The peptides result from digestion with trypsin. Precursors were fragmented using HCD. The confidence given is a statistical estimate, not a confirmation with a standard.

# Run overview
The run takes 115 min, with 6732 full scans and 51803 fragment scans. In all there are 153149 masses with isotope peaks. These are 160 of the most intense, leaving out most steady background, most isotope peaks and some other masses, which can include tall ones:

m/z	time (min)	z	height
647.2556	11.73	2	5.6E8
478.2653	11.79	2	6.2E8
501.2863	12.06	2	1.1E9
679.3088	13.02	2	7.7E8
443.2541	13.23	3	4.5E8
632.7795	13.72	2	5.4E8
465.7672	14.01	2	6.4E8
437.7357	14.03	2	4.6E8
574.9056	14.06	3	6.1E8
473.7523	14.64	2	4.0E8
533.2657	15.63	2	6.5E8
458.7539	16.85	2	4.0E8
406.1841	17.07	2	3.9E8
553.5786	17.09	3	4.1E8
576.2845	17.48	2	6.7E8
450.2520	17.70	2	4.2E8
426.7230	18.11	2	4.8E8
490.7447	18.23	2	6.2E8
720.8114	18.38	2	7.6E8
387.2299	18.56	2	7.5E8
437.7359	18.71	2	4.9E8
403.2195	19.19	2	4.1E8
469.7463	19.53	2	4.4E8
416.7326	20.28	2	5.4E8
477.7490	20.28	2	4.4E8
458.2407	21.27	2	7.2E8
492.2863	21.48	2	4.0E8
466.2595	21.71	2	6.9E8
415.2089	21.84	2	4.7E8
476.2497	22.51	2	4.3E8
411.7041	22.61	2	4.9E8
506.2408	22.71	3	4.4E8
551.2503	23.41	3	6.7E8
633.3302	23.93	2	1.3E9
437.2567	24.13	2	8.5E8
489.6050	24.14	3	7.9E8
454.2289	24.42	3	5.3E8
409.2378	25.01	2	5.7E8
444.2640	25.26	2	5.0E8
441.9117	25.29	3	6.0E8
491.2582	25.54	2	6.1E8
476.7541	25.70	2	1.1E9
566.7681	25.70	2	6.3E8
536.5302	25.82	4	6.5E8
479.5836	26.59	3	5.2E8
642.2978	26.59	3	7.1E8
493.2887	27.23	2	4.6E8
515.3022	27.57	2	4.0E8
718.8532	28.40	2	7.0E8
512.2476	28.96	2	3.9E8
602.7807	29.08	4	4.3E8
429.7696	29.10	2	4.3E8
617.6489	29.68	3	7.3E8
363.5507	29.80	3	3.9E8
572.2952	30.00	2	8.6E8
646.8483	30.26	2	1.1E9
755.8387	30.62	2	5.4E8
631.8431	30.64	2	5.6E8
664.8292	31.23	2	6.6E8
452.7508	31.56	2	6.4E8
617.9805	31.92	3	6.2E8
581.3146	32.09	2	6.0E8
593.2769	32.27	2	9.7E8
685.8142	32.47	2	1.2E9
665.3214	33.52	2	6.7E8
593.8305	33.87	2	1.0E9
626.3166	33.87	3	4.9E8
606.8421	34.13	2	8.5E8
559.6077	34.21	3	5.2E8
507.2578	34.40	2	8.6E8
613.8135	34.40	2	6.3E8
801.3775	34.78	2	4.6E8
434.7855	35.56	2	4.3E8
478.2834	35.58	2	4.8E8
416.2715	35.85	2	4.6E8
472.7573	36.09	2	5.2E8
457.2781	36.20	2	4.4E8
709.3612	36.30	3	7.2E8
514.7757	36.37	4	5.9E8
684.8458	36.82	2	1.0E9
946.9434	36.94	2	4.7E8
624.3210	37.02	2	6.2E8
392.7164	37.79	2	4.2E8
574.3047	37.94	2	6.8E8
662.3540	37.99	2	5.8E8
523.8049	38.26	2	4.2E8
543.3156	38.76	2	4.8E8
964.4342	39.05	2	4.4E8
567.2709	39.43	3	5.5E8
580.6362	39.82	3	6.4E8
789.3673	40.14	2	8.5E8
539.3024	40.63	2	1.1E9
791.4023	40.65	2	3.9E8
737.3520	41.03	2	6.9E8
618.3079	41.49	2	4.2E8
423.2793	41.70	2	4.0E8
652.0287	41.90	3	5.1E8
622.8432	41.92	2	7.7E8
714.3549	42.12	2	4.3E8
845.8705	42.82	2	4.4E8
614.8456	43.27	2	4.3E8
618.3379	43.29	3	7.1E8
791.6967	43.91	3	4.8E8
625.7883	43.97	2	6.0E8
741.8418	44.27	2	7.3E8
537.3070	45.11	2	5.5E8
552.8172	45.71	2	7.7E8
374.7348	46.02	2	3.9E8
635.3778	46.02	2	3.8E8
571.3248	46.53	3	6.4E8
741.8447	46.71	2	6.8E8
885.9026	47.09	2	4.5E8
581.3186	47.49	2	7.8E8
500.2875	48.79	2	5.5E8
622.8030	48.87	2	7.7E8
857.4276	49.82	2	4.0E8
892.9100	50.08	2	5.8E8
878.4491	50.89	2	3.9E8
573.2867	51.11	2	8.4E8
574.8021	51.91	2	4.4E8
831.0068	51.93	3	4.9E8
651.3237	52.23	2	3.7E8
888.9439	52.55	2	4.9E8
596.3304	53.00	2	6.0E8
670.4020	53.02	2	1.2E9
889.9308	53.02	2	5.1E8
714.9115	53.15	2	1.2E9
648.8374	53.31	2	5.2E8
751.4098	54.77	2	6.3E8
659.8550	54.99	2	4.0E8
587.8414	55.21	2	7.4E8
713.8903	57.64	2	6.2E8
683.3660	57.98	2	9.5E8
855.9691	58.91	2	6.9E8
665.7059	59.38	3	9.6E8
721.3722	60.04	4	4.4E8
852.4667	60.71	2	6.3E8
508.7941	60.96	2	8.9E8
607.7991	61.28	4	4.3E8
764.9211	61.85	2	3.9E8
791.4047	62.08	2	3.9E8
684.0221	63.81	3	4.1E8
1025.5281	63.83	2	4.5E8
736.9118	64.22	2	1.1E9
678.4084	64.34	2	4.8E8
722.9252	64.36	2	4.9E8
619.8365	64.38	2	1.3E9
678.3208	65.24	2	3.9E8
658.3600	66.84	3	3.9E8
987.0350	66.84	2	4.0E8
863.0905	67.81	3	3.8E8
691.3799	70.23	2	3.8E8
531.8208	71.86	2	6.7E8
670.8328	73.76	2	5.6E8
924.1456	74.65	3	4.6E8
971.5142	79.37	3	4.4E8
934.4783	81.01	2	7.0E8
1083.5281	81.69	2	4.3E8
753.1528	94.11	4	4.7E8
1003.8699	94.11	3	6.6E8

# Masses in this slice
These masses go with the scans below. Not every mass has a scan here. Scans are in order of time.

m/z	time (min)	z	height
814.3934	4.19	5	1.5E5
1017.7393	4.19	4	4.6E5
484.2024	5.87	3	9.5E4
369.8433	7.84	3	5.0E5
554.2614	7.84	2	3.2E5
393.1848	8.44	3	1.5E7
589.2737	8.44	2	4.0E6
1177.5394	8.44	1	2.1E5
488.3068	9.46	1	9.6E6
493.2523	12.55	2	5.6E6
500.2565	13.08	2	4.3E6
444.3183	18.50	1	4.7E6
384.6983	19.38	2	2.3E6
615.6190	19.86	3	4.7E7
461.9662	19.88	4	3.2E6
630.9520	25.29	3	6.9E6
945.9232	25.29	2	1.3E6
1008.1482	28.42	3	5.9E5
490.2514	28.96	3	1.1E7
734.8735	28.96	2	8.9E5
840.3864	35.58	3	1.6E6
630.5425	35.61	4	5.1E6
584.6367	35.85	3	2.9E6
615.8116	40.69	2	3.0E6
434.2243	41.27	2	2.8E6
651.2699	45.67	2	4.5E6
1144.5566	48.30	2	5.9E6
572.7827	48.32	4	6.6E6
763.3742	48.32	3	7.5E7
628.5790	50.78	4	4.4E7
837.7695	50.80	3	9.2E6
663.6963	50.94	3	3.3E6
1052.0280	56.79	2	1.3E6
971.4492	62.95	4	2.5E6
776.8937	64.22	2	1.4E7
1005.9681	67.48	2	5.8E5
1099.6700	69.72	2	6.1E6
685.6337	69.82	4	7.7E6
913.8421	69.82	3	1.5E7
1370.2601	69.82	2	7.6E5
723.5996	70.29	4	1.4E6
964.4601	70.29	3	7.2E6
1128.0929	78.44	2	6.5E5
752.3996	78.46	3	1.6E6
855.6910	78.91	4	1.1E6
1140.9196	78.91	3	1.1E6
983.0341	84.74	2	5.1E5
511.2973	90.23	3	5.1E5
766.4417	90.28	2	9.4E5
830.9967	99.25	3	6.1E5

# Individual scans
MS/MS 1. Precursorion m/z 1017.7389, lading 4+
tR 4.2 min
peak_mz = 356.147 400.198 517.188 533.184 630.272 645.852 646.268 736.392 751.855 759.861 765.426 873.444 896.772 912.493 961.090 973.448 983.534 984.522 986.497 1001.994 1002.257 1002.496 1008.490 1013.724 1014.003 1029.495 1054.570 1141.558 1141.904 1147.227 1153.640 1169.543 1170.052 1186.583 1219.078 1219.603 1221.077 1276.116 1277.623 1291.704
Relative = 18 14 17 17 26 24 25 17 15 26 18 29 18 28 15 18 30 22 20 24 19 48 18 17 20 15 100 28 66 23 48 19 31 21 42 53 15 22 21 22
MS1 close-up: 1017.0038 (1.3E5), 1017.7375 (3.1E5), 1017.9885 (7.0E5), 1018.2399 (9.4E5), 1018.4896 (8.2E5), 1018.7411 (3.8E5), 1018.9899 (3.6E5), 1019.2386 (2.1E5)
Possible sequences:
* M(ox)M(ox)HTIPEEPVLAHIVSQMENESNQHVAAFTYNVLR 0.85
* none of these 0.15
Ions assigned: y6 = 765.426; y7 = 912.493; y8 = 983.534; y9 = 1054.570; y10 = 1153.640; y11^2 = 645.852; y20^2 = 1169.543; y21^2 = 1219.078; y30^3 = 1141.558; b4 = 533.184; b5 = 646.268; b13^2 = 759.861; int(PEE) = 356.147; y20^2 13C = 1170.052

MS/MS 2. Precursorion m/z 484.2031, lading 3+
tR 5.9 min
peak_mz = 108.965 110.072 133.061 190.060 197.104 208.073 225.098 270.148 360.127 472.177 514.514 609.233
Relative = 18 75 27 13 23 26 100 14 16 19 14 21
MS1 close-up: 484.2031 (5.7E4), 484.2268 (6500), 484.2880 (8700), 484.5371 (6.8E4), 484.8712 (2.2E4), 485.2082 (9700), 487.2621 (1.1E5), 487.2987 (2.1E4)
Possible sequences:
* SHSSLQSDHSDHN 0.90
Ions assigned: y1 = 133.061; y4 = 472.177; y5 = 609.233; b2 = 225.098; a2 = 197.104; imm. H = 110.072

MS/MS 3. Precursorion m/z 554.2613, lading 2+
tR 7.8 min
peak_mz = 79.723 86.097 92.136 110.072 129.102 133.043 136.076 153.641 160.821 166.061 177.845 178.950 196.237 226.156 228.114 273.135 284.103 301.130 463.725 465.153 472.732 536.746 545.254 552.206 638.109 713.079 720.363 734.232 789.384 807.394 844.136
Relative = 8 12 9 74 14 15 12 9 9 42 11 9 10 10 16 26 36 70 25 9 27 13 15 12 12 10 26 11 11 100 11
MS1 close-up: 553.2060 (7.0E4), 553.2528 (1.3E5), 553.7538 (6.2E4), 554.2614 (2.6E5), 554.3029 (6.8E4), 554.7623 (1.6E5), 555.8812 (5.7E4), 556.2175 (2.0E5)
Possible sequences:
* YHSSGNLSSR 0.90
Ions assigned: y7 = 720.363; y8 = 807.394; y9^2 = 472.732; b2 = 301.130; y8-H2O = 789.384; y9-H2O^2 = 463.725; a2 = 273.135; p-H2O^2 = 545.254; imm. L/I = 86.097; imm. H = 110.072; imm. Y = 136.076

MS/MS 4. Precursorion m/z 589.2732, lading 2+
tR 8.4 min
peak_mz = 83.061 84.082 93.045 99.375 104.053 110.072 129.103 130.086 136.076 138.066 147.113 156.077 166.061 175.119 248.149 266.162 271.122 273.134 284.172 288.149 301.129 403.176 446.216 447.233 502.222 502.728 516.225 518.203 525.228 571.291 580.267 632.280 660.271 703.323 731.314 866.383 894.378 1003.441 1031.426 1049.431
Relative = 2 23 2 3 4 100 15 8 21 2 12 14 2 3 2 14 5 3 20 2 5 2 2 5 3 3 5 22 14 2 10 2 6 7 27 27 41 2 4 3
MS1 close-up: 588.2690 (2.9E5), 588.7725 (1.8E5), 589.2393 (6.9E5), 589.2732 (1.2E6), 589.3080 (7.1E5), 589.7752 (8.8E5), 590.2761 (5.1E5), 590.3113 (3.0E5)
Possible sequences:
* MRDDAAAYHK 0.99
Ions assigned: y1 = 147.113; y2 = 284.172; y3 = 447.233; b2 = 288.149; b3 = 403.176; b4 = 518.203; b6 = 660.271; b7 = 731.314; b8 = 894.378; b9 = 1031.426; b9^2 = 516.225; y1-H2O = 129.103; y1-NH3 = 130.086; y2-H2O = 266.162; b2-NH3 = 271.122; a6 = 632.280; a7 = 703.323; a8 = 866.383; a9 = 1003.441; p-H2O^2 = 580.267; int(YH-CO) = 273.134; int(YH) = 301.129; imm. K-NH3 = 84.082; imm. M = 104.053; imm. H = 110.072; imm. Y = 136.076

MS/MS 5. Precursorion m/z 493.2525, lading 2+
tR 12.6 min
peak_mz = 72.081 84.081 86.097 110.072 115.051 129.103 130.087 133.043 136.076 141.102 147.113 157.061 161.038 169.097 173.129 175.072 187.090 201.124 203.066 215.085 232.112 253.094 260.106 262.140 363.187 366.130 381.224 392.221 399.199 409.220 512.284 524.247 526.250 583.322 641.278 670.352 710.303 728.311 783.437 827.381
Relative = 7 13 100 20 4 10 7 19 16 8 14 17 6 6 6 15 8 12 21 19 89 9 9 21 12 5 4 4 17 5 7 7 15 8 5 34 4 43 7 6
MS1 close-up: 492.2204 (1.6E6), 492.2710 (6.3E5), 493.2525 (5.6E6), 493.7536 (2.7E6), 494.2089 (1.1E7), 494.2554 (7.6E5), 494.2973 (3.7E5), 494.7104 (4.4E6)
Possible sequences:
* SDISALHDK 0.99
Ions assigned: y1 = 147.113; y2 = 262.140; y3 = 399.199; y4 = 512.284; y5 = 583.322; y6 = 670.352; y7 = 783.437; y7^2 = 392.221; b2 = 203.066; y1-H2O = 129.103; y1-NH3 = 130.087; a2 = 175.072; int(IS-CO) = 173.129; int(IS) = 201.124; int(HD) = 253.094; int(SALH) = 409.220; imm. K-NH3 = 84.081; imm. L/I = 86.097; imm. H = 110.072
Probably mixed in: C(cam)VSDYTDK/2 at m/z 494.21, with b2 = 260.106; y3 = 363.187; y4 = 526.250; y5 = 641.278; y6 = 728.311; y7 = 827.381

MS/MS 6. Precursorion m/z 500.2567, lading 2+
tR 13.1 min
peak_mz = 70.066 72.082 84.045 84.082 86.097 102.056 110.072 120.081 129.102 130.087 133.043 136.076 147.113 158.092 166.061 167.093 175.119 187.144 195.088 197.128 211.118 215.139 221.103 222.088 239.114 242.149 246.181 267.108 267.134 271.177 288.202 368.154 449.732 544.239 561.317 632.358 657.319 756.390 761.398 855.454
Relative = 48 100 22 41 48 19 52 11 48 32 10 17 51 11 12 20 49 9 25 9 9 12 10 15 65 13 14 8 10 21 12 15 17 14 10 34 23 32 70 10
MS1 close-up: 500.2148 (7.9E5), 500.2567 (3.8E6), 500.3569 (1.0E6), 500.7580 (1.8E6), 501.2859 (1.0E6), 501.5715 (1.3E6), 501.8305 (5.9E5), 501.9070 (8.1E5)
Possible sequences:
* THEAAMALR 0.99
Ions assigned: y1 = 175.119; y2 = 288.202; y5 = 561.317; y6 = 632.358; y7 = 761.398; y8^2 = 449.732; b2 = 239.114; b3 = 368.154; y1-NH3 = 158.092; y2-NH3 = 271.177; b2-H2O = 221.103; a2 = 211.118; int(HE) = 267.108; imm. E-H2O = 84.045; imm. L/I = 86.097; imm. E = 102.056; imm. H = 110.072

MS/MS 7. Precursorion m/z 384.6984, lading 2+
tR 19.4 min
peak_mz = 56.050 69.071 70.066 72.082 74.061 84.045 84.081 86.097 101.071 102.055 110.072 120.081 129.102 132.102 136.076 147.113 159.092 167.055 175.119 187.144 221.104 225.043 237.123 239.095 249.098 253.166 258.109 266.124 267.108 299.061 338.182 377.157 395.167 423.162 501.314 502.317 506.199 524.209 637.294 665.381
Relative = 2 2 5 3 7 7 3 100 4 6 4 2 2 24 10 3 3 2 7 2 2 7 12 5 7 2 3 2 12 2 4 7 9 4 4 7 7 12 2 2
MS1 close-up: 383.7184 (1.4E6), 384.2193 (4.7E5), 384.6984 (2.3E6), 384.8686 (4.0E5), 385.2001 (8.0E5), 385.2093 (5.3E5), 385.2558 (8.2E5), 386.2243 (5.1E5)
Possible sequences:
* EAGEHLI 0.70
* EAGHELI 0.05
* none of these 0.25
The order of two neighbouring residues is in doubt.
Ions assigned for the first candidate: y1 = 132.102; b3 = 258.109; b5 = 524.209; b6 = 637.294; b5-H2O = 506.199; a1 = 102.055; int(EH-H2O) = 249.098; int(EH) = 267.108; int(AGEH) = 395.167; imm. E-H2O = 84.045; imm. L/I = 86.097; imm. H = 110.072

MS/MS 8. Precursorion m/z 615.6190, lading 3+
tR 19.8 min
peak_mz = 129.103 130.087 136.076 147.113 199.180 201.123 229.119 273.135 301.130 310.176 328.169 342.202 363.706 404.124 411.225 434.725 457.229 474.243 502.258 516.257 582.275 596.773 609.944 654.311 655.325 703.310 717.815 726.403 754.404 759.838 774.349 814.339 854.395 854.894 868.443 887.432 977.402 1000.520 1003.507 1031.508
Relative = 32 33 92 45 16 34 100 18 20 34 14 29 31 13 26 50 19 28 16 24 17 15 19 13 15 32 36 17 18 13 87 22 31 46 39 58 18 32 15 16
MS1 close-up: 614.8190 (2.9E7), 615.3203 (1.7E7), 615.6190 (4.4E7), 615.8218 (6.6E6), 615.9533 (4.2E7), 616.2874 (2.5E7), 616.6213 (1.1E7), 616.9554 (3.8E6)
Possible sequences:
* HYRPTVNYC(cam)QDTYK 0.99
Ions assigned: y1 = 147.113; y2 = 310.176; y3 = 411.225; y5 = 654.311; y6 = 814.339; y7 = 977.402; y13^2 = 854.395; b2 = 301.130; b3 = 457.229; b3^2 = 229.119; b5 = 655.325; b5^2 = 328.169; b6 = 754.404; b7 = 868.443; b7^2 = 434.725; b8 = 1031.508; b8^2 = 516.257; b11^2 = 717.815; y1-H2O = 129.103; y1-NH3 = 130.087; a2 = 273.135; a6 = 726.403; a8 = 1003.507; p-NH3^3 = 609.944; int(TV) = 201.123; int(C(cam)QD) = 404.124; imm. Y = 136.076; y13^2 13C = 854.894
Probably mixed in: VEIIANDQGNR/2 at m/z 614.82, with b3 = 342.202; y4 = 474.243; y6 = 703.310; y7 = 774.349; y8 = 887.432; y9 = 1000.520

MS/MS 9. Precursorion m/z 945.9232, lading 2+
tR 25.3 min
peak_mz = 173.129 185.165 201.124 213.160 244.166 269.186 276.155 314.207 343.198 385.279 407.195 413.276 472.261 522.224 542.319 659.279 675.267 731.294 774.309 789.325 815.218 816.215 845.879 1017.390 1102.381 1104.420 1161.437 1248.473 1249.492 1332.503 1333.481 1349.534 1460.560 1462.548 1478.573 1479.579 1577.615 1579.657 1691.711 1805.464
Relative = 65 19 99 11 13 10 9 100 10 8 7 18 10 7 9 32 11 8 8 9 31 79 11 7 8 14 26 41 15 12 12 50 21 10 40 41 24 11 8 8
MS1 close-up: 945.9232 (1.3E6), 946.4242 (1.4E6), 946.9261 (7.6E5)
Possible sequences:
* SILVETSGSNEDHDMEK 0.99
Ions assigned: y2 = 276.155; y3 = 407.195; y4 = 522.224; y5 = 659.279; y6 = 774.309; y8 = 1017.390; y9 = 1104.420; y10 = 1161.437; y11 = 1248.473; y12 = 1349.534; y12^2 = 675.267; y13 = 1478.573; y14^2 = 789.325; b2 = 201.124; b3 = 314.207; b4 = 413.276; b5 = 542.319; y12-NH3 = 1332.503; y13-H2O = 1460.560; a2 = 173.129; a4 = 385.279; int(LV-CO) = 185.165; int(LV) = 213.160; y13 13C = 1479.579

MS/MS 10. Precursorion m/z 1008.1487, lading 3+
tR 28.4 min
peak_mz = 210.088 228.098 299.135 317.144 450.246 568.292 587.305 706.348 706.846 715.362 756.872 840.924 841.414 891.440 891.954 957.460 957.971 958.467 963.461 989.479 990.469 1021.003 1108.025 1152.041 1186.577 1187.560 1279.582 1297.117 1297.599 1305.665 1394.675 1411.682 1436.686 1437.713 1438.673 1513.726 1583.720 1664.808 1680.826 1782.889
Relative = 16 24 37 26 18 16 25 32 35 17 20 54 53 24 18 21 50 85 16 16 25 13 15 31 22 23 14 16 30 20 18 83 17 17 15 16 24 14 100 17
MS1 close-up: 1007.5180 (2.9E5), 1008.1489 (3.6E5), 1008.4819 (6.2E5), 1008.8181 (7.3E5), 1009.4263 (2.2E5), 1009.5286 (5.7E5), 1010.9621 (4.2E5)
Possible sequences:
* ASSAIGYASSSSTATPATPQSQQQQHFQR 0.90
Ions assigned: y3 = 450.246; y4 = 587.305; y5 = 715.362; y9 = 1186.577; y11 = 1411.682; y11^2 = 706.348; y12^2 = 756.872; y14 = 1680.826; y14^2 = 840.924; y15^2 = 891.440; y18^2 = 1021.003; y20^2 = 1108.025; y24^2 = 1297.117; b4 = 317.144; y10-NH3 = 1297.599; y11-NH3 = 1394.675; b3-H2O = 228.098; b4-H2O = 299.135; y11^2 13C = 706.846

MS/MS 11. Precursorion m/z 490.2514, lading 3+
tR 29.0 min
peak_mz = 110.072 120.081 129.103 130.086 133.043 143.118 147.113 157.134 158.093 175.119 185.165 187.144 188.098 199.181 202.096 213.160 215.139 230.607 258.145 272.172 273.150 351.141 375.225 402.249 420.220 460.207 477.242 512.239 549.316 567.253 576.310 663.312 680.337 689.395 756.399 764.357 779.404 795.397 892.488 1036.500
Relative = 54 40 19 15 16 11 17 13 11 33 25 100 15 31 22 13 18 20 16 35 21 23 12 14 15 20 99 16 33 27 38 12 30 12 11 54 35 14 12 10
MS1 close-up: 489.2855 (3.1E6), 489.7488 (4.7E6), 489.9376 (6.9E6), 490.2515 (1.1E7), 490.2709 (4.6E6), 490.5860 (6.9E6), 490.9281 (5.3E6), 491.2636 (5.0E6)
Possible sequences:
* HQHGITC(cam)FLVEK 0.90
Ions assigned: y1 = 147.113; y3 = 375.225; b3^2 = 202.096; b4 = 460.207; b4^2 = 230.607; y1-H2O = 129.103; y1-NH3 = 130.086; y2-H2O = 258.145; imm. H = 110.072; imm. F = 120.081; imm. C(cam) = 133.043
Probably mixed in: SQVHDIVLVGGSTR/3 at m/z 489.93, with y1 = 175.119; y4 = 420.220; y5 = 477.242; b5 = 567.253; y6 = 576.310; b6 = 680.337; y7 = 689.395; b7 = 779.404; b8 = 892.488

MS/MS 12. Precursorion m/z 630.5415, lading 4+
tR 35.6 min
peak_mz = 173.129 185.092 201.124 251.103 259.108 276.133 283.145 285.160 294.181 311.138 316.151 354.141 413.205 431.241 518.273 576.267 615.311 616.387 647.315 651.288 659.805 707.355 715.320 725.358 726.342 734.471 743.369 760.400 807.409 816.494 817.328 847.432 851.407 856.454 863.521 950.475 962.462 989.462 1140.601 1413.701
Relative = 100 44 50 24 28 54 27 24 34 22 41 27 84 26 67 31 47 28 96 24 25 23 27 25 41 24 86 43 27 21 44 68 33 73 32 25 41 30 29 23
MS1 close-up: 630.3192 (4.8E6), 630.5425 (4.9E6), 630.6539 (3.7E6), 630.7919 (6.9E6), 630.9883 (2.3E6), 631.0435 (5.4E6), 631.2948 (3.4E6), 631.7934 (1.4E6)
Possible sequences:
* PSLDYTSQTHGNQQDSLESHFK 0.99
Ions assigned: y2 = 294.181; y3 = 431.241; y4 = 518.273; y5 = 647.315; y6 = 760.400; y7 = 847.432; y8 = 962.462; b2 = 185.092; b4 = 413.205; b5 = 576.267; b12^2 = 651.288; b13^2 = 715.320; y6-NH3 = 743.369; int(SL-CO) = 173.129; int(SL) = 201.124; int(SLD) = 316.151; int(ESH) = 354.141

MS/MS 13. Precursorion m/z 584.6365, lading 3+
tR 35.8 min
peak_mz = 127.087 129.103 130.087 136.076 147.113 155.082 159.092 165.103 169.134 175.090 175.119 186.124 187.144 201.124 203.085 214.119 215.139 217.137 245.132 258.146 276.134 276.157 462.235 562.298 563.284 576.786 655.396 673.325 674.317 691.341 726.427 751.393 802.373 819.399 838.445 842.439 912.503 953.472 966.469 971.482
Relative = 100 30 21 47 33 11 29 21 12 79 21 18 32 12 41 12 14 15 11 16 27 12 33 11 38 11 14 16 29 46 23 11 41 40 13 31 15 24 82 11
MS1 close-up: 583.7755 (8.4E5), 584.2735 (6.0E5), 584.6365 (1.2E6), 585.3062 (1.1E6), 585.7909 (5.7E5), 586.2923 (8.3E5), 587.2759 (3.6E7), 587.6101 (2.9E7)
Possible sequences:
* NGVTHAVVDNDLEGIAK 0.60
* KELEEKM(ox)VTLMQEK 0.05
* none of these 0.35
The evidence is split between these peptides.
Ions assigned for the first candidate: y1 = 147.113; y1-H2O = 129.103; y1-NH3 = 130.087; y2-NH3 = 201.124; y8-NH3 = 842.439; b13-NH3^2 = 674.317

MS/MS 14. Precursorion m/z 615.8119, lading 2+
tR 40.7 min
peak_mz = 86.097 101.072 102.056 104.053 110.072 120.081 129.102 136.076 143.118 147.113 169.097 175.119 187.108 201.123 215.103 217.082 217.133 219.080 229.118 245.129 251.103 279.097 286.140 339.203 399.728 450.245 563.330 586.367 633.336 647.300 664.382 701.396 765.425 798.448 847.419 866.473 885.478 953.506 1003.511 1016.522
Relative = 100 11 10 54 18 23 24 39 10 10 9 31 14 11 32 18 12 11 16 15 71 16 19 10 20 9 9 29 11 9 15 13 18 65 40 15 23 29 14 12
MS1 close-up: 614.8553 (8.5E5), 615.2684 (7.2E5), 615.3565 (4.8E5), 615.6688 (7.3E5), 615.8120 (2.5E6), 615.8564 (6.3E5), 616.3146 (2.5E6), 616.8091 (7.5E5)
Possible sequences:
* VDMSPDGLQIR 0.99
Ions assigned: y1 = 175.119; y5 = 586.367; y6 = 701.396; y7 = 798.448; y7^2 = 399.728; y8 = 885.478; y9 = 1016.522; b2 = 215.103; a2 = 187.108; int(MS) = 219.080; imm. L/I = 86.097; imm. Q = 101.072; imm. M = 104.053
Probably mixed in: LDGVSLDEVER/2 at m/z 616.31, with b2 = 229.118; b3 = 286.140; y5 = 647.300; y7 = 847.419; y9 = 1003.511

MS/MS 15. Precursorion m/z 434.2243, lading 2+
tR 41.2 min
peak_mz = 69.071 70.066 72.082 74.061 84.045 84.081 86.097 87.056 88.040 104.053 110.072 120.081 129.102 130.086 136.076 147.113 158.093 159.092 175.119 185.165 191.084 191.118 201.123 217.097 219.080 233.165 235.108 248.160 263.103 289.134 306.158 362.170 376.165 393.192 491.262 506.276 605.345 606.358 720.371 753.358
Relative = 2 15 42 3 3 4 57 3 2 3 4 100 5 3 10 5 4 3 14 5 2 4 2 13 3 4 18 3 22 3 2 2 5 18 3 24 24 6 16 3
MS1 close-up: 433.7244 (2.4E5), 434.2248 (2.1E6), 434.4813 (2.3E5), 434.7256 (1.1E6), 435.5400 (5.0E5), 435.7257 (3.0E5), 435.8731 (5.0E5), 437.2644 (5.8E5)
Possible sequences:
* FDVISMR 0.99
Ions assigned: y1 = 175.119; y2 = 306.158; y3 = 393.192; y4 = 506.276; y5 = 605.345; y6 = 720.371; b2 = 263.103; b3 = 362.170; y1-NH3 = 158.093; y2-NH3 = 289.134; y3-NH3 = 376.165; a2 = 235.108; int(SM-CO) = 191.084; int(IS) = 201.123; int(SM) = 219.080; imm. V = 72.082; imm. L/I = 86.097; imm. D = 88.040; imm. M = 104.053; imm. F = 120.081

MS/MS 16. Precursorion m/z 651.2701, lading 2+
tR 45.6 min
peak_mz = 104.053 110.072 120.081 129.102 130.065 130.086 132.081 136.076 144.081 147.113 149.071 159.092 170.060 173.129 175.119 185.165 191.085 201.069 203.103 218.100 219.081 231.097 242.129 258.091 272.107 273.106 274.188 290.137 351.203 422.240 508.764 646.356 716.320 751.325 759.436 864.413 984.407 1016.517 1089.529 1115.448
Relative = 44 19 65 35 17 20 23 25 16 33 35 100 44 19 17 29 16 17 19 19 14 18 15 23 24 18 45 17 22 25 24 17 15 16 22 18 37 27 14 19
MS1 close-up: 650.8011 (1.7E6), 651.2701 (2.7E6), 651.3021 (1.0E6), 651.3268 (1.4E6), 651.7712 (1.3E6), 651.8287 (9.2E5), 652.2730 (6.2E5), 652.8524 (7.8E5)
Possible sequences:
* WMDDNSMAGFK 0.99
Ions assigned: y1 = 147.113; y3 = 351.203; y4 = 422.240; y9 = 984.407; y10 = 1115.448; y1-H2O = 129.102; y1-NH3 = 130.086; imm. M = 104.053; imm. F = 120.081; imm. W = 159.092

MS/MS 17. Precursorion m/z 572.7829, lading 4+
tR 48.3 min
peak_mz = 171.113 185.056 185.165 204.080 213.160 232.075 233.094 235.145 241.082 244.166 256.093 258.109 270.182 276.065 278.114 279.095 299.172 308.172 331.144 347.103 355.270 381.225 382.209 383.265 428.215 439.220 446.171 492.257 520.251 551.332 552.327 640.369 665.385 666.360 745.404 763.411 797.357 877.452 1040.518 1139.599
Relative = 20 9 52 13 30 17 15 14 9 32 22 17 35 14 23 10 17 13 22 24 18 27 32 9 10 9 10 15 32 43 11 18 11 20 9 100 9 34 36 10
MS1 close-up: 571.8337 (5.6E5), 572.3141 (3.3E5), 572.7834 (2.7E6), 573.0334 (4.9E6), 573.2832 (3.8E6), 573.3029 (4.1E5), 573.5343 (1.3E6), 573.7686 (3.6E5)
Possible sequences:
* VIGIQEYDC(cam)AVYNPDGIHPK 0.99
Ions assigned: y2 = 244.166; y3 = 381.225; y5 = 551.332; y6 = 666.360; y7 = 763.411; y7^2 = 382.209; y8 = 877.452; y9 = 1040.518; b2 = 213.160; b3 = 270.182; b4 = 383.265; b6 = 640.369; y7-H2O = 745.404; a2 = 185.165; a4 = 355.270; int(IG) = 171.113; int(C(cam)A-CO) = 204.080; int(C(cam)A) = 232.075; int(QE) = 258.109; int(DC(cam)) = 276.065; int(YN) = 278.114; int(YD) = 279.095; int(GIQ) = 299.172; int(GIH) = 308.172; int(C(cam)AV) = 331.144; int(DC(cam)A) = 347.103; int(GIQE) = 428.215; int(DC(cam)AV) = 446.171; int(PDGIH) = 520.251

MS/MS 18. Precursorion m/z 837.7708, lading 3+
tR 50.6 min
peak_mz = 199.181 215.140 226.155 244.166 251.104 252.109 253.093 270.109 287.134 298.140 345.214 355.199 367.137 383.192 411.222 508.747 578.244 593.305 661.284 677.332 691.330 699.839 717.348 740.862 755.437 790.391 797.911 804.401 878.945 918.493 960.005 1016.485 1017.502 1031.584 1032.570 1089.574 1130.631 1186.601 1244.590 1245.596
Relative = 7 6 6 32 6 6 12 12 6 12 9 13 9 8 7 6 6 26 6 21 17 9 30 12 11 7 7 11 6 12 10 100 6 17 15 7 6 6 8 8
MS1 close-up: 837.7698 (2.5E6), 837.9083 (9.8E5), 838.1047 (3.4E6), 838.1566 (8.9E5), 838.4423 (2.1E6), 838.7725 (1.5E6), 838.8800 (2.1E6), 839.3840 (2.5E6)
Possible sequences:
* LLNHDPNPIDDHVIYPAELTPK 0.90
Ions assigned: y2 = 244.166; y3 = 345.214; y7 = 755.437; y8 = 918.493; y9 = 1031.584; y10 = 1130.631; y17^2 = 960.005; y18^2 = 1017.502; b5 = 593.305; b7 = 804.401; b11 = 1244.590; b12^2 = 691.330; b13^2 = 740.862; b15^2 = 878.945; y2-H2O = 226.155; a2 = 199.181; int(PAE) = 298.140; int(NHD) = 367.137; int(PAEL) = 411.222; b11 13C = 1245.596

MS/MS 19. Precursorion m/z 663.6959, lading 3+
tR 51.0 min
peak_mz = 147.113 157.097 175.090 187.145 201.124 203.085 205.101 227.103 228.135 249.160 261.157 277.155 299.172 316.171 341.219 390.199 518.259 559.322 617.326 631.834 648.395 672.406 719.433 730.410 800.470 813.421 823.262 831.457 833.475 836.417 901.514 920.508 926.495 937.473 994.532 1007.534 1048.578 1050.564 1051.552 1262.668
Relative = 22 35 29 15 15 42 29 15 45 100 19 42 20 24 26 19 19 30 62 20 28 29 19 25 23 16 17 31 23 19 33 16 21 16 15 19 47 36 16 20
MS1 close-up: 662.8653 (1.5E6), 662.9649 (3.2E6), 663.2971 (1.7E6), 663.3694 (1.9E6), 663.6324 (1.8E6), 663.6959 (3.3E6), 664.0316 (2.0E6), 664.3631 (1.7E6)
Possible sequences:
* AMILNLAPSASSNATTTVVK 0.90
Ions assigned: y1 = 147.113; y6 = 648.395; y7 = 719.433; y8 = 833.475; y9 = 920.508; y10 = 1007.534; y13 = 1262.668; y13^2 = 631.834; b2 = 203.085; b3 = 316.171; a2 = 175.090; int(NLA) = 299.172; int(ILN) = 341.219
Probably mixed in: TMEGDC(cam)EVAYTIVQEGGK/3 at m/z 662.97, with y3 = 261.157; y4 = 390.199; y5 = 518.259; y6 = 617.326; y7 = 730.410; b7 = 823.262; y8 = 831.457

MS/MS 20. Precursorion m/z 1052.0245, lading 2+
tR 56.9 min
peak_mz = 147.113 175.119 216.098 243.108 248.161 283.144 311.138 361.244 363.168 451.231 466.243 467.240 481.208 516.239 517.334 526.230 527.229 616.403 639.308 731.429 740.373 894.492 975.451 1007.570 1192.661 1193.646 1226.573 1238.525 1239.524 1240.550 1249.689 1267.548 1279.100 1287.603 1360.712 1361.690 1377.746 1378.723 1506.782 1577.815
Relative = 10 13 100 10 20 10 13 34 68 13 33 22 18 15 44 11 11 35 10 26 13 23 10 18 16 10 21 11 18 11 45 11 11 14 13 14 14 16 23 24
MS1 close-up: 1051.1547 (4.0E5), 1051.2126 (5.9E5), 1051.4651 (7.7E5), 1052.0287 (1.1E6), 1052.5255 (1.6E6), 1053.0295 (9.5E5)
Possible sequences:
* TNFYAEQGGQIYDVGVLTK 0.99
Ions assigned: y1 = 147.113; y2 = 248.161; y3 = 361.244; y5 = 517.334; y6 = 616.403; y7 = 731.429; y8 = 894.492; y9 = 1007.570; y11 = 1192.661; y12 = 1249.689; y13 = 1377.746; y14 = 1506.782; y15 = 1577.815; b2 = 216.098; b3 = 363.168; b4 = 526.230; y13-NH3 = 1360.712; int(QGG) = 243.108; int(FY-CO) = 283.144; int(FY) = 311.138

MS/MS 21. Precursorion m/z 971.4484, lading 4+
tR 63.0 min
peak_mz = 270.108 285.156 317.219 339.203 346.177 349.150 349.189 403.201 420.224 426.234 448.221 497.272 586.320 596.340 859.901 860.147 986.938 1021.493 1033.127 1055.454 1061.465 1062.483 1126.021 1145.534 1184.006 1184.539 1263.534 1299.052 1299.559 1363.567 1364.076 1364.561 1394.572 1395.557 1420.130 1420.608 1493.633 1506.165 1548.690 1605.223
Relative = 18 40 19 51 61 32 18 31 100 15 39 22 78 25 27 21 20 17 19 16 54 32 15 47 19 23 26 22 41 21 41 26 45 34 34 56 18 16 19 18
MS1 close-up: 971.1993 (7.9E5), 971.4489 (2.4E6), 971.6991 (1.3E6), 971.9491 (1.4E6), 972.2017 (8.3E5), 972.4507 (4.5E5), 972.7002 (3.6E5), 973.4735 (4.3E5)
Possible sequences:
* AGVGYPQLSAVLEC(cam)ADAAHGLN(deam)GHVMSDGGC(cam)SNPGDVAK 0.75
* AGVGYPQLSAVLEC(cam)ADAAHGLNGHVMSDGGC(cam)SNPGDVAK via the M+1 peak 0.10
A deamidated peptide is hard to tell from a heavier isotope of the unmodified one.
Ions assigned for the first candidate: y3 = 317.219; y6 = 586.320; y11 = 1061.465; y13 = 1263.534; y14 = 1394.572; y15 = 1493.633; y20^2 = 986.938; y21^2 = 1055.454; y24^2 = 1184.006; y26^2 = 1299.559; y27^2 = 1364.076; y28^2 = 1420.608; y31^3 = 1033.127; b4 = 285.156; b5 = 448.221; b31^2 = 1548.690; a5 = 420.224; int(PGD) = 270.108; int(PQL) = 339.203; int(PQLS) = 426.234; int(PQLSA) = 497.272; int(PQLSAV) = 596.340

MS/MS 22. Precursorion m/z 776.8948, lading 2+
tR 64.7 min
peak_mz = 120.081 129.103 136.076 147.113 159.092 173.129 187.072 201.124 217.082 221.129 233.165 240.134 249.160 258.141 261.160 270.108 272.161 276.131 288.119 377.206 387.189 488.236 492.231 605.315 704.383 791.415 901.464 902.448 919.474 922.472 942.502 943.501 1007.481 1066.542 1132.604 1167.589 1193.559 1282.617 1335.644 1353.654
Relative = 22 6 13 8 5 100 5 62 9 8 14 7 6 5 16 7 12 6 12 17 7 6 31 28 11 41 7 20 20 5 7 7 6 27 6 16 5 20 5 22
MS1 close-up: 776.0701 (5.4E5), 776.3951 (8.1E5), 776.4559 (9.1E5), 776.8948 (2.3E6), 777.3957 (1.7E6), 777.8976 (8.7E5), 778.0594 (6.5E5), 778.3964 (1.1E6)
Possible sequences:
* FLVWVQQFDENK 0.90
Ions assigned: y1 = 147.113; y8 = 1007.481; y9 = 1193.559; b2 = 261.160; y1-H2O = 129.103; a2 = 233.165; imm. F = 120.081; imm. W = 159.092

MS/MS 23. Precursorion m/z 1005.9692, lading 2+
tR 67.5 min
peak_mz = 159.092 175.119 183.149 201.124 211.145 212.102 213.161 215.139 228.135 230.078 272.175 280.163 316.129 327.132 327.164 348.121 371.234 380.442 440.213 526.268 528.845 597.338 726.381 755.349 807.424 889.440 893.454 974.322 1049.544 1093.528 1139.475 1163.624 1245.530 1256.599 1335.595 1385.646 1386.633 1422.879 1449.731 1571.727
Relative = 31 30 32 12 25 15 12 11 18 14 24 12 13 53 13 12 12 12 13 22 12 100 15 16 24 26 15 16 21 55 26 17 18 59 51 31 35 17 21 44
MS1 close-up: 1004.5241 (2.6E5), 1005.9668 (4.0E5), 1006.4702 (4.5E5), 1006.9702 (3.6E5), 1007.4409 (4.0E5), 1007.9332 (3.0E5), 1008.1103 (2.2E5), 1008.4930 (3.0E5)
Possible sequences:
* NDPIWEYGFYEPPVER 0.99
Ions assigned: y1 = 175.119; y5 = 597.338; y6 = 726.381; y7 = 889.440; y9 = 1093.528; y10 = 1256.599; y11 = 1385.646; y12 = 1571.727; b2 = 230.078; b3 = 327.132; b4 = 440.213; b6 = 755.349; int(PI-CO) = 183.149; int(PI) = 211.145; int(WE) = 316.129; int(PIWE) = 526.268; imm. W = 159.092

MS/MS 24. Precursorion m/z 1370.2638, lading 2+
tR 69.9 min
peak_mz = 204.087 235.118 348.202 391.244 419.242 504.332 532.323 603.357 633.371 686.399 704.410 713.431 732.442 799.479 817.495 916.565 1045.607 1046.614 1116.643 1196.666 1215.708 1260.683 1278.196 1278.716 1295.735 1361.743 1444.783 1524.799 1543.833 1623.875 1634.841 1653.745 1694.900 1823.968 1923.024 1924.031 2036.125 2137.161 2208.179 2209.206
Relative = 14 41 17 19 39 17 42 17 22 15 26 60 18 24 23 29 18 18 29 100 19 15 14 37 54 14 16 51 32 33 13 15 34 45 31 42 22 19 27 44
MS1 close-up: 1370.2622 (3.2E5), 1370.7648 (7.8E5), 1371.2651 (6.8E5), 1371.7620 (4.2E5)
Possible sequences:
* IAPHLATLVEAVNDVPASVEPSAVALR 0.99
Ions assigned: y7 = 713.431; y12 = 1196.666; y13 = 1295.735; y15 = 1524.799; y16 = 1623.875; y17 = 1694.900; y18 = 1823.968; y19 = 1923.024; y20 = 2036.125; y21 = 2137.161; y22 = 2208.179; y25^2 = 1278.196; b4 = 419.242; b5 = 532.323; b6 = 603.357; b7 = 704.410; b8 = 817.495; b9 = 916.565; b10 = 1045.607; b11 = 1116.643; b12 = 1215.708; b14 = 1444.783; b15 = 1543.833; y13-NH3 = 1278.716; b7-H2O = 686.399; b8-H2O = 799.479; a4 = 391.244; a5 = 504.332; p-NH3^2 = 1361.743; int(PH) = 235.118; int(PHL) = 348.202; int(PHLATL) = 633.371; b10 13C = 1046.614; y19 13C = 1924.031

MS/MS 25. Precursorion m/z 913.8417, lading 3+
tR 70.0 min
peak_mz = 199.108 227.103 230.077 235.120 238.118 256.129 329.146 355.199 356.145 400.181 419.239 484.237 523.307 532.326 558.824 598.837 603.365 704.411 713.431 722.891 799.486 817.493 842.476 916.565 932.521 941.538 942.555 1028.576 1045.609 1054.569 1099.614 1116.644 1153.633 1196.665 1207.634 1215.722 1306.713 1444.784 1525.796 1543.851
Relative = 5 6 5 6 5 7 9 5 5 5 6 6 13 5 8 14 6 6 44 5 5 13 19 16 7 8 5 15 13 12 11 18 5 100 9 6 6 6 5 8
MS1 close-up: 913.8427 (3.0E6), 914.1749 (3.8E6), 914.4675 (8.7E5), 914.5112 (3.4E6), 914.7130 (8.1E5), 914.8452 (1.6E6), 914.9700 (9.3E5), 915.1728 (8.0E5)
Same neutral mass as scan 24, in a different charge state and at about the same time. The peaks in common include scan 24's b9, b10, b11, b12, b14, b15, y7 and y12.
Possible sequences:
* IAPHLATLVEAVNDVPASVEPSAVALR 0.99
Ions assigned: y7 = 713.431; y8 = 842.476; y9 = 941.538; y10 = 1028.576; y11 = 1099.614; y12 = 1196.665; y12^2 = 598.837; b4 = 419.239; b5 = 532.326; b6 = 603.365; b7 = 704.411; b8 = 817.493; b9 = 916.565; b10 = 1045.609; b10^2 = 523.307; b11 = 1116.644; b11^2 = 558.824; b12 = 1215.722; b14 = 1444.784; b14^2 = 722.891; b15 = 1543.851; b8-H2O = 799.486; int(EP-CO) = 199.108; int(EP) = 227.103; int(ND) = 230.077; int(PH) = 235.120; int(PAS-H2O) = 238.118; int(PAS) = 256.129; int(VND) = 329.146; int(VPAS) = 355.199; int(AVND) = 400.181

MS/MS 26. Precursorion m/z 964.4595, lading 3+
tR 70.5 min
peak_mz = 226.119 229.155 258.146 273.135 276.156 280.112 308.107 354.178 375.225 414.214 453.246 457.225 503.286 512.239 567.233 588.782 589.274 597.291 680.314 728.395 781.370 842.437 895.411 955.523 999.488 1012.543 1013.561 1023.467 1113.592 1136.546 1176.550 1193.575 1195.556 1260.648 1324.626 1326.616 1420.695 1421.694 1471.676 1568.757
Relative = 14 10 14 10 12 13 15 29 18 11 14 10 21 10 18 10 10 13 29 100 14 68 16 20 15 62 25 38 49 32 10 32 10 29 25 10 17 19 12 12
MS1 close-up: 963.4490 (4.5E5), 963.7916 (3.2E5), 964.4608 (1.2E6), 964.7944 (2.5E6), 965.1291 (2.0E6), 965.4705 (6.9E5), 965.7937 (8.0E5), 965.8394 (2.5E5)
Possible sequences:
* NWEHITNQIGMFC(cam)FTGINPQQVEK 0.99
Ions assigned: y2 = 276.156; y3 = 375.225; y4 = 503.286; y6 = 728.395; y7 = 842.437; y8 = 955.523; y9 = 1012.543; y10 = 1113.592; y11 = 1260.648; y12 = 1420.695; b4 = 567.233; b5 = 680.314; b6 = 781.370; b7 = 895.411; b8 = 1023.467; b8^2 = 512.239; b9 = 1136.546; b10 = 1193.575; b10^2 = 597.291; b11 = 1324.626; b12 = 1471.676; y2-H2O = 258.146; b10-NH3 = 1176.550; b10-NH3^2 = 588.782; a2 = 273.135; int(PQ) = 226.119; int(FC(cam)-CO) = 280.112; int(FC(cam)) = 308.107; int(PQQ) = 354.178; int(INPQ) = 453.246; y12 13C = 1421.694

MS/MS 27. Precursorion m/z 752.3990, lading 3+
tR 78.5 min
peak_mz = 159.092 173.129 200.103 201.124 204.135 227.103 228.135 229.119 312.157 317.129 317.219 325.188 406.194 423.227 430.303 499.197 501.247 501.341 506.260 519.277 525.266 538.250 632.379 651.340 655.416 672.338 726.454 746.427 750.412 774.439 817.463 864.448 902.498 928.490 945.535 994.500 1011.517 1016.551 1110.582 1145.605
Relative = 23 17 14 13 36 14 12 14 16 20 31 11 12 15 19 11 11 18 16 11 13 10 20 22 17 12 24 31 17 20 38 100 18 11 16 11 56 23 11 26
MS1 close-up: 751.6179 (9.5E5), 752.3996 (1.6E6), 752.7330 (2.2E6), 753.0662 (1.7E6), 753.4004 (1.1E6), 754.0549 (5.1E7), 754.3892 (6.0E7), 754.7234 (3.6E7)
Possible sequences:
* LPEPVDVNFVEAQANMALLGK 0.99
Ions assigned: y2 = 204.135; y3 = 317.219; y4 = 430.303; y5 = 501.341; y6 = 632.379; y7 = 746.427; y8 = 817.463; y9 = 945.535; y10 = 1016.551; y11 = 1145.605; b6 = 651.340; b7 = 750.412; b8 = 864.448; b9 = 1011.517; b10 = 1110.582; y9-NH3 = 928.490; b9-NH3 = 994.500; int(AQ) = 200.103; int(VE-CO) = 201.124; int(PE) = 227.103; int(VE) = 229.119; int(PVD) = 312.157; int(ANM) = 317.129; int(PEPV) = 423.227; int(PVDVN) = 525.266; int(PEPVD) = 538.250; int(PVDVNF) = 672.338

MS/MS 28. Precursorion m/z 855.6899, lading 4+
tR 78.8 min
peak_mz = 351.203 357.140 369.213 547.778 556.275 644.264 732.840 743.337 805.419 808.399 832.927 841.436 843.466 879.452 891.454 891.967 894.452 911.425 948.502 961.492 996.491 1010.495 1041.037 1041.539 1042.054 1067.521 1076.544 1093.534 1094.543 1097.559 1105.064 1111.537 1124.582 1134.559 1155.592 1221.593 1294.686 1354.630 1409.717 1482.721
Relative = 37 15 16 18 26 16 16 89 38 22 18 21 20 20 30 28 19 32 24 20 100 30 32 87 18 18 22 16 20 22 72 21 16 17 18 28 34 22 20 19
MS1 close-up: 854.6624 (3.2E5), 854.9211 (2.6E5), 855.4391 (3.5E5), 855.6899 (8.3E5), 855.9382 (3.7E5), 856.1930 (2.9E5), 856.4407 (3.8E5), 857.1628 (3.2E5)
Possible sequences:
* TPSGDWVPAVTVGAGELTATVDGLKPGQTYQFR via the M+1 peak 0.90
Ions assigned: y8 = 996.491; y9 = 1124.582; y11 = 1294.686; y12 = 1409.717; y14^2 = 805.419; y16^2 = 891.454; y19^2 = 1041.037; y20^2 = 1076.544; y21^2 = 1105.064; b6 = 644.264; b7 = 743.337; b9 = 911.425; b10 = 1010.495; b11 = 1111.537; b11-H2O = 1093.534; int(PSGD) = 357.140; int(PAVT) = 369.213; y19^2 13C = 1041.539; b11-H2O 13C = 1094.543

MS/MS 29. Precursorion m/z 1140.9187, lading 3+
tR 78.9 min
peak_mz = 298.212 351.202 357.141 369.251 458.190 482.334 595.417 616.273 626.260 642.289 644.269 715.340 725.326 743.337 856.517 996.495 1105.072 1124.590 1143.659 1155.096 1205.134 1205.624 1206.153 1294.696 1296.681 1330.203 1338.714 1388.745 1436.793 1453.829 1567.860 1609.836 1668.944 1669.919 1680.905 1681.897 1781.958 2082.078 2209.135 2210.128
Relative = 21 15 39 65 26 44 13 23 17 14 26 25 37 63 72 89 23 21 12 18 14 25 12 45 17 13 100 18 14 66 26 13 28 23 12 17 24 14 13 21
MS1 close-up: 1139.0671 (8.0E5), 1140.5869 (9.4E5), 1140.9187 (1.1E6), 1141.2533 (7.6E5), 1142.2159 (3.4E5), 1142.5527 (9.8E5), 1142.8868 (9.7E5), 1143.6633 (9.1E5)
Possible sequences:
* TPSGDWVPAVTVGAGELTATVDGLKPGQTYQFR via the M+2 peak 0.90
Ions assigned: y8 = 996.495; y9 = 1124.590; y11 = 1294.696; y14 = 1609.836; y21 = 2209.135; y21^2 = 1105.072; y23^2 = 1205.134; y26^2 = 1338.714; b5 = 458.190; b6 = 644.269; b7 = 743.337; y26-NH3^2 = 1330.203; b6-H2O = 626.260; b7-H2O = 725.326; a6 = 616.273; a7 = 715.340; int(PSGD) = 357.141; int(PSGDWV) = 642.289; y21 13C = 2210.128

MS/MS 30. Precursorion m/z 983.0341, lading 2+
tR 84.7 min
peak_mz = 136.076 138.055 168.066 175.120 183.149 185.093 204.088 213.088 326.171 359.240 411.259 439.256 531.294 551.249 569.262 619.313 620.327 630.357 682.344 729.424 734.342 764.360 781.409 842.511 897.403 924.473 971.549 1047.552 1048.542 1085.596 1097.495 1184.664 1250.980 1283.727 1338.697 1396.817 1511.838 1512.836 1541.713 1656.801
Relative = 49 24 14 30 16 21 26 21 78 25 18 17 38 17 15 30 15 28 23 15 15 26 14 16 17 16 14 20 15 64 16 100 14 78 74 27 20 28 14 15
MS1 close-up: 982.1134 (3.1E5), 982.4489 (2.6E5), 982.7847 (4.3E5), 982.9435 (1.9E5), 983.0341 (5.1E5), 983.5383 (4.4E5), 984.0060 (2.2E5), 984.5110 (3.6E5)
Possible sequences:
* GGEPLDIVVNELVVGDIAR 0.99
Ions assigned: y1 = 175.120; y3 = 359.240; y5 = 531.294; y6 = 630.357; y7 = 729.424; y8 = 842.511; y9 = 971.549; y10 = 1085.596; y11 = 1184.664; y12 = 1283.727; y13 = 1396.817; y14 = 1511.838; b6 = 569.262; b7 = 682.344; b8 = 781.409; b6-H2O = 551.249; int(PLD) = 326.171; int(PLDI) = 439.256; y14 13C = 1512.836
Probably mixed in: DPYSDLENFHALTETLEAYDQGTSAR/3 at m/z 981.78, with b2 = 213.088; y6 = 619.313; y7 = 734.342; y8 = 897.403; y14 = 1541.713

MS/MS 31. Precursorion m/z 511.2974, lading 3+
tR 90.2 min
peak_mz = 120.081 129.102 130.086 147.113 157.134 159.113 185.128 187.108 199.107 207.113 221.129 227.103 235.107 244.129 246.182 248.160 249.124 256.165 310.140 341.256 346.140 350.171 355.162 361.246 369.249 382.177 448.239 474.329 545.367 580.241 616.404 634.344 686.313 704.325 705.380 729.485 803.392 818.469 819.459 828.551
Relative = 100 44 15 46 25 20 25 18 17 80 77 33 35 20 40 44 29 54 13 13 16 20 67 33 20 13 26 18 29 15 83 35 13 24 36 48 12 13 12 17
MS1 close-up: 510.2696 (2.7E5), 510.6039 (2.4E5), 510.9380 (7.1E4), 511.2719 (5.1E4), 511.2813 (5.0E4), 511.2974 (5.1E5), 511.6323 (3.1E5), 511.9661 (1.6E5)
Possible sequences:
* TFTPEQVLAALLTK 0.99
Ions assigned: y1 = 147.113; y2 = 248.160; y3 = 361.246; y4 = 474.329; y5 = 545.367; y6 = 616.404; y7 = 729.485; y8 = 828.551; b2 = 249.124; b3 = 350.171; b6 = 704.325; b7 = 803.392; y1-H2O = 129.102; y1-NH3 = 130.086; b6-H2O = 686.313; a2 = 221.129; int(LA-CO) = 157.134; int(LA) = 185.128; int(TP) = 199.107; int(PE) = 227.103; int(LAA) = 256.165; int(PEQ) = 355.162; int(LAAL) = 369.249; imm. F = 120.081

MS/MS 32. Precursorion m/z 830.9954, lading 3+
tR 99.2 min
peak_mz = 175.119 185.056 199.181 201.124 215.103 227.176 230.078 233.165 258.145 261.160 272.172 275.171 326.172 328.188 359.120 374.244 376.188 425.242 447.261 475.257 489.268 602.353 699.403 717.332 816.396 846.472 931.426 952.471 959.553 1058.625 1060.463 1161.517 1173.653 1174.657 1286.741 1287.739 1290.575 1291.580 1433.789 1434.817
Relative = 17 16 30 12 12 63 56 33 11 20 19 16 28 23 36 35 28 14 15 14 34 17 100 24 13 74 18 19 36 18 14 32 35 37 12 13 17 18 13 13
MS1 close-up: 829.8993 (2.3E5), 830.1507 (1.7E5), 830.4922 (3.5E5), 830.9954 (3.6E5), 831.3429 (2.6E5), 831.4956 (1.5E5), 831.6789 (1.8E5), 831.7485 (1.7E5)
Possible sequences: unassigned
Seems to contain ions of: DNEFMTADNYETEDVEEFHR/3 at m/z 831.01, with y1 = 175.119; b2 = 230.078; b3 = 359.120; y5 = 717.332; y6 = 816.396; y7 = 931.426; y8 = 1060.463; y9 = 1161.517

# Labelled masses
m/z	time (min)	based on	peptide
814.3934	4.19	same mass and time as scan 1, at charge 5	M(ox)M(ox)HTIPEEPVLAHIVSQMENESNQHVAAFTYNVLR
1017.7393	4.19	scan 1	M(ox)M(ox)HTIPEEPVLAHIVSQMENESNQHVAAFTYNVLR
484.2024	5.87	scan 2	SHSSLQSDHSDHN
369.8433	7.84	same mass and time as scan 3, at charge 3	YHSSGNLSSR
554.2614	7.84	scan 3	YHSSGNLSSR
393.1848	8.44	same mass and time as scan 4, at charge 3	MRDDAAAYHK
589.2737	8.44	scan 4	MRDDAAAYHK
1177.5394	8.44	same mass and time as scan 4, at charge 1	MRDDAAAYHK
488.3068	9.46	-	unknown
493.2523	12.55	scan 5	SDISALHDK
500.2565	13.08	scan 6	THEAAMALR
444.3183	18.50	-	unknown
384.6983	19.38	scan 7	EAGEHLI (uncertain)
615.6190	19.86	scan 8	HYRPTVNYC(cam)QDTYK
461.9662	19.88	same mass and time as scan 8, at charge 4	HYRPTVNYC(cam)QDTYK
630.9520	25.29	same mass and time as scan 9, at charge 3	SILVETSGSNEDHDMEK
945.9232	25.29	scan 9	SILVETSGSNEDHDMEK
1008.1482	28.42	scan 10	ASSAIGYASSSSTATPATPQSQQQQHFQR
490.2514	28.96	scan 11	HQHGITC(cam)FLVEK
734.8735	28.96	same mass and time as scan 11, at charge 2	HQHGITC(cam)FLVEK
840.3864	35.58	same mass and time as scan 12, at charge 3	PSLDYTSQTHGNQQDSLESHFK
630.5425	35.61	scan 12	PSLDYTSQTHGNQQDSLESHFK
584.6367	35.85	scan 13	NGVTHAVVDNDLEGIAK (uncertain)
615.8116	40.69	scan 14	VDMSPDGLQIR
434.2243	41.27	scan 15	FDVISMR
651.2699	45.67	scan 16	WMDDNSMAGFK
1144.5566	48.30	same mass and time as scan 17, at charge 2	VIGIQEYDC(cam)AVYNPDGIHPK
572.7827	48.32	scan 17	VIGIQEYDC(cam)AVYNPDGIHPK
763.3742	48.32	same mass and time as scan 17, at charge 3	VIGIQEYDC(cam)AVYNPDGIHPK
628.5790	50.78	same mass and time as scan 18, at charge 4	LLNHDPNPIDDHVIYPAELTPK
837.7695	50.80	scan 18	LLNHDPNPIDDHVIYPAELTPK
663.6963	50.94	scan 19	AMILNLAPSASSNATTTVVK
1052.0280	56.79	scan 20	TNFYAEQGGQIYDVGVLTK
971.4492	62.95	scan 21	AGVGYPQLSAVLEC(cam)ADAAHGLN(deam)GHVMSDGGC(cam)SNPGDVAK (uncertain)
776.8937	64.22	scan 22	FLVWVQQFDENK
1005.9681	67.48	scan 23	NDPIWEYGFYEPPVER
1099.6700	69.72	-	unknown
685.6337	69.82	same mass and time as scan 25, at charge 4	IAPHLATLVEAVNDVPASVEPSAVALR
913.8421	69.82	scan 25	IAPHLATLVEAVNDVPASVEPSAVALR
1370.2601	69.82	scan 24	IAPHLATLVEAVNDVPASVEPSAVALR
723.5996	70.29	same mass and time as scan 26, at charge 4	NWEHITNQIGMFC(cam)FTGINPQQVEK
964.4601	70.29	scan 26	NWEHITNQIGMFC(cam)FTGINPQQVEK
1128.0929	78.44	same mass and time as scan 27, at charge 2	LPEPVDVNFVEAQANMALLGK
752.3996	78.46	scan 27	LPEPVDVNFVEAQANMALLGK
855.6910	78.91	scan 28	TPSGDWVPAVTVGAGELTATVDGLKPGQTYQFR via the M+1 peak
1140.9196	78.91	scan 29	TPSGDWVPAVTVGAGELTATVDGLKPGQTYQFR via the M+2 peak
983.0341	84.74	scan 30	GGEPLDIVVNELVVGDIAR
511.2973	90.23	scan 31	TFTPEQVLAALLTK
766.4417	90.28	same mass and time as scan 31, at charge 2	TFTPEQVLAALLTK
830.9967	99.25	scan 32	unknown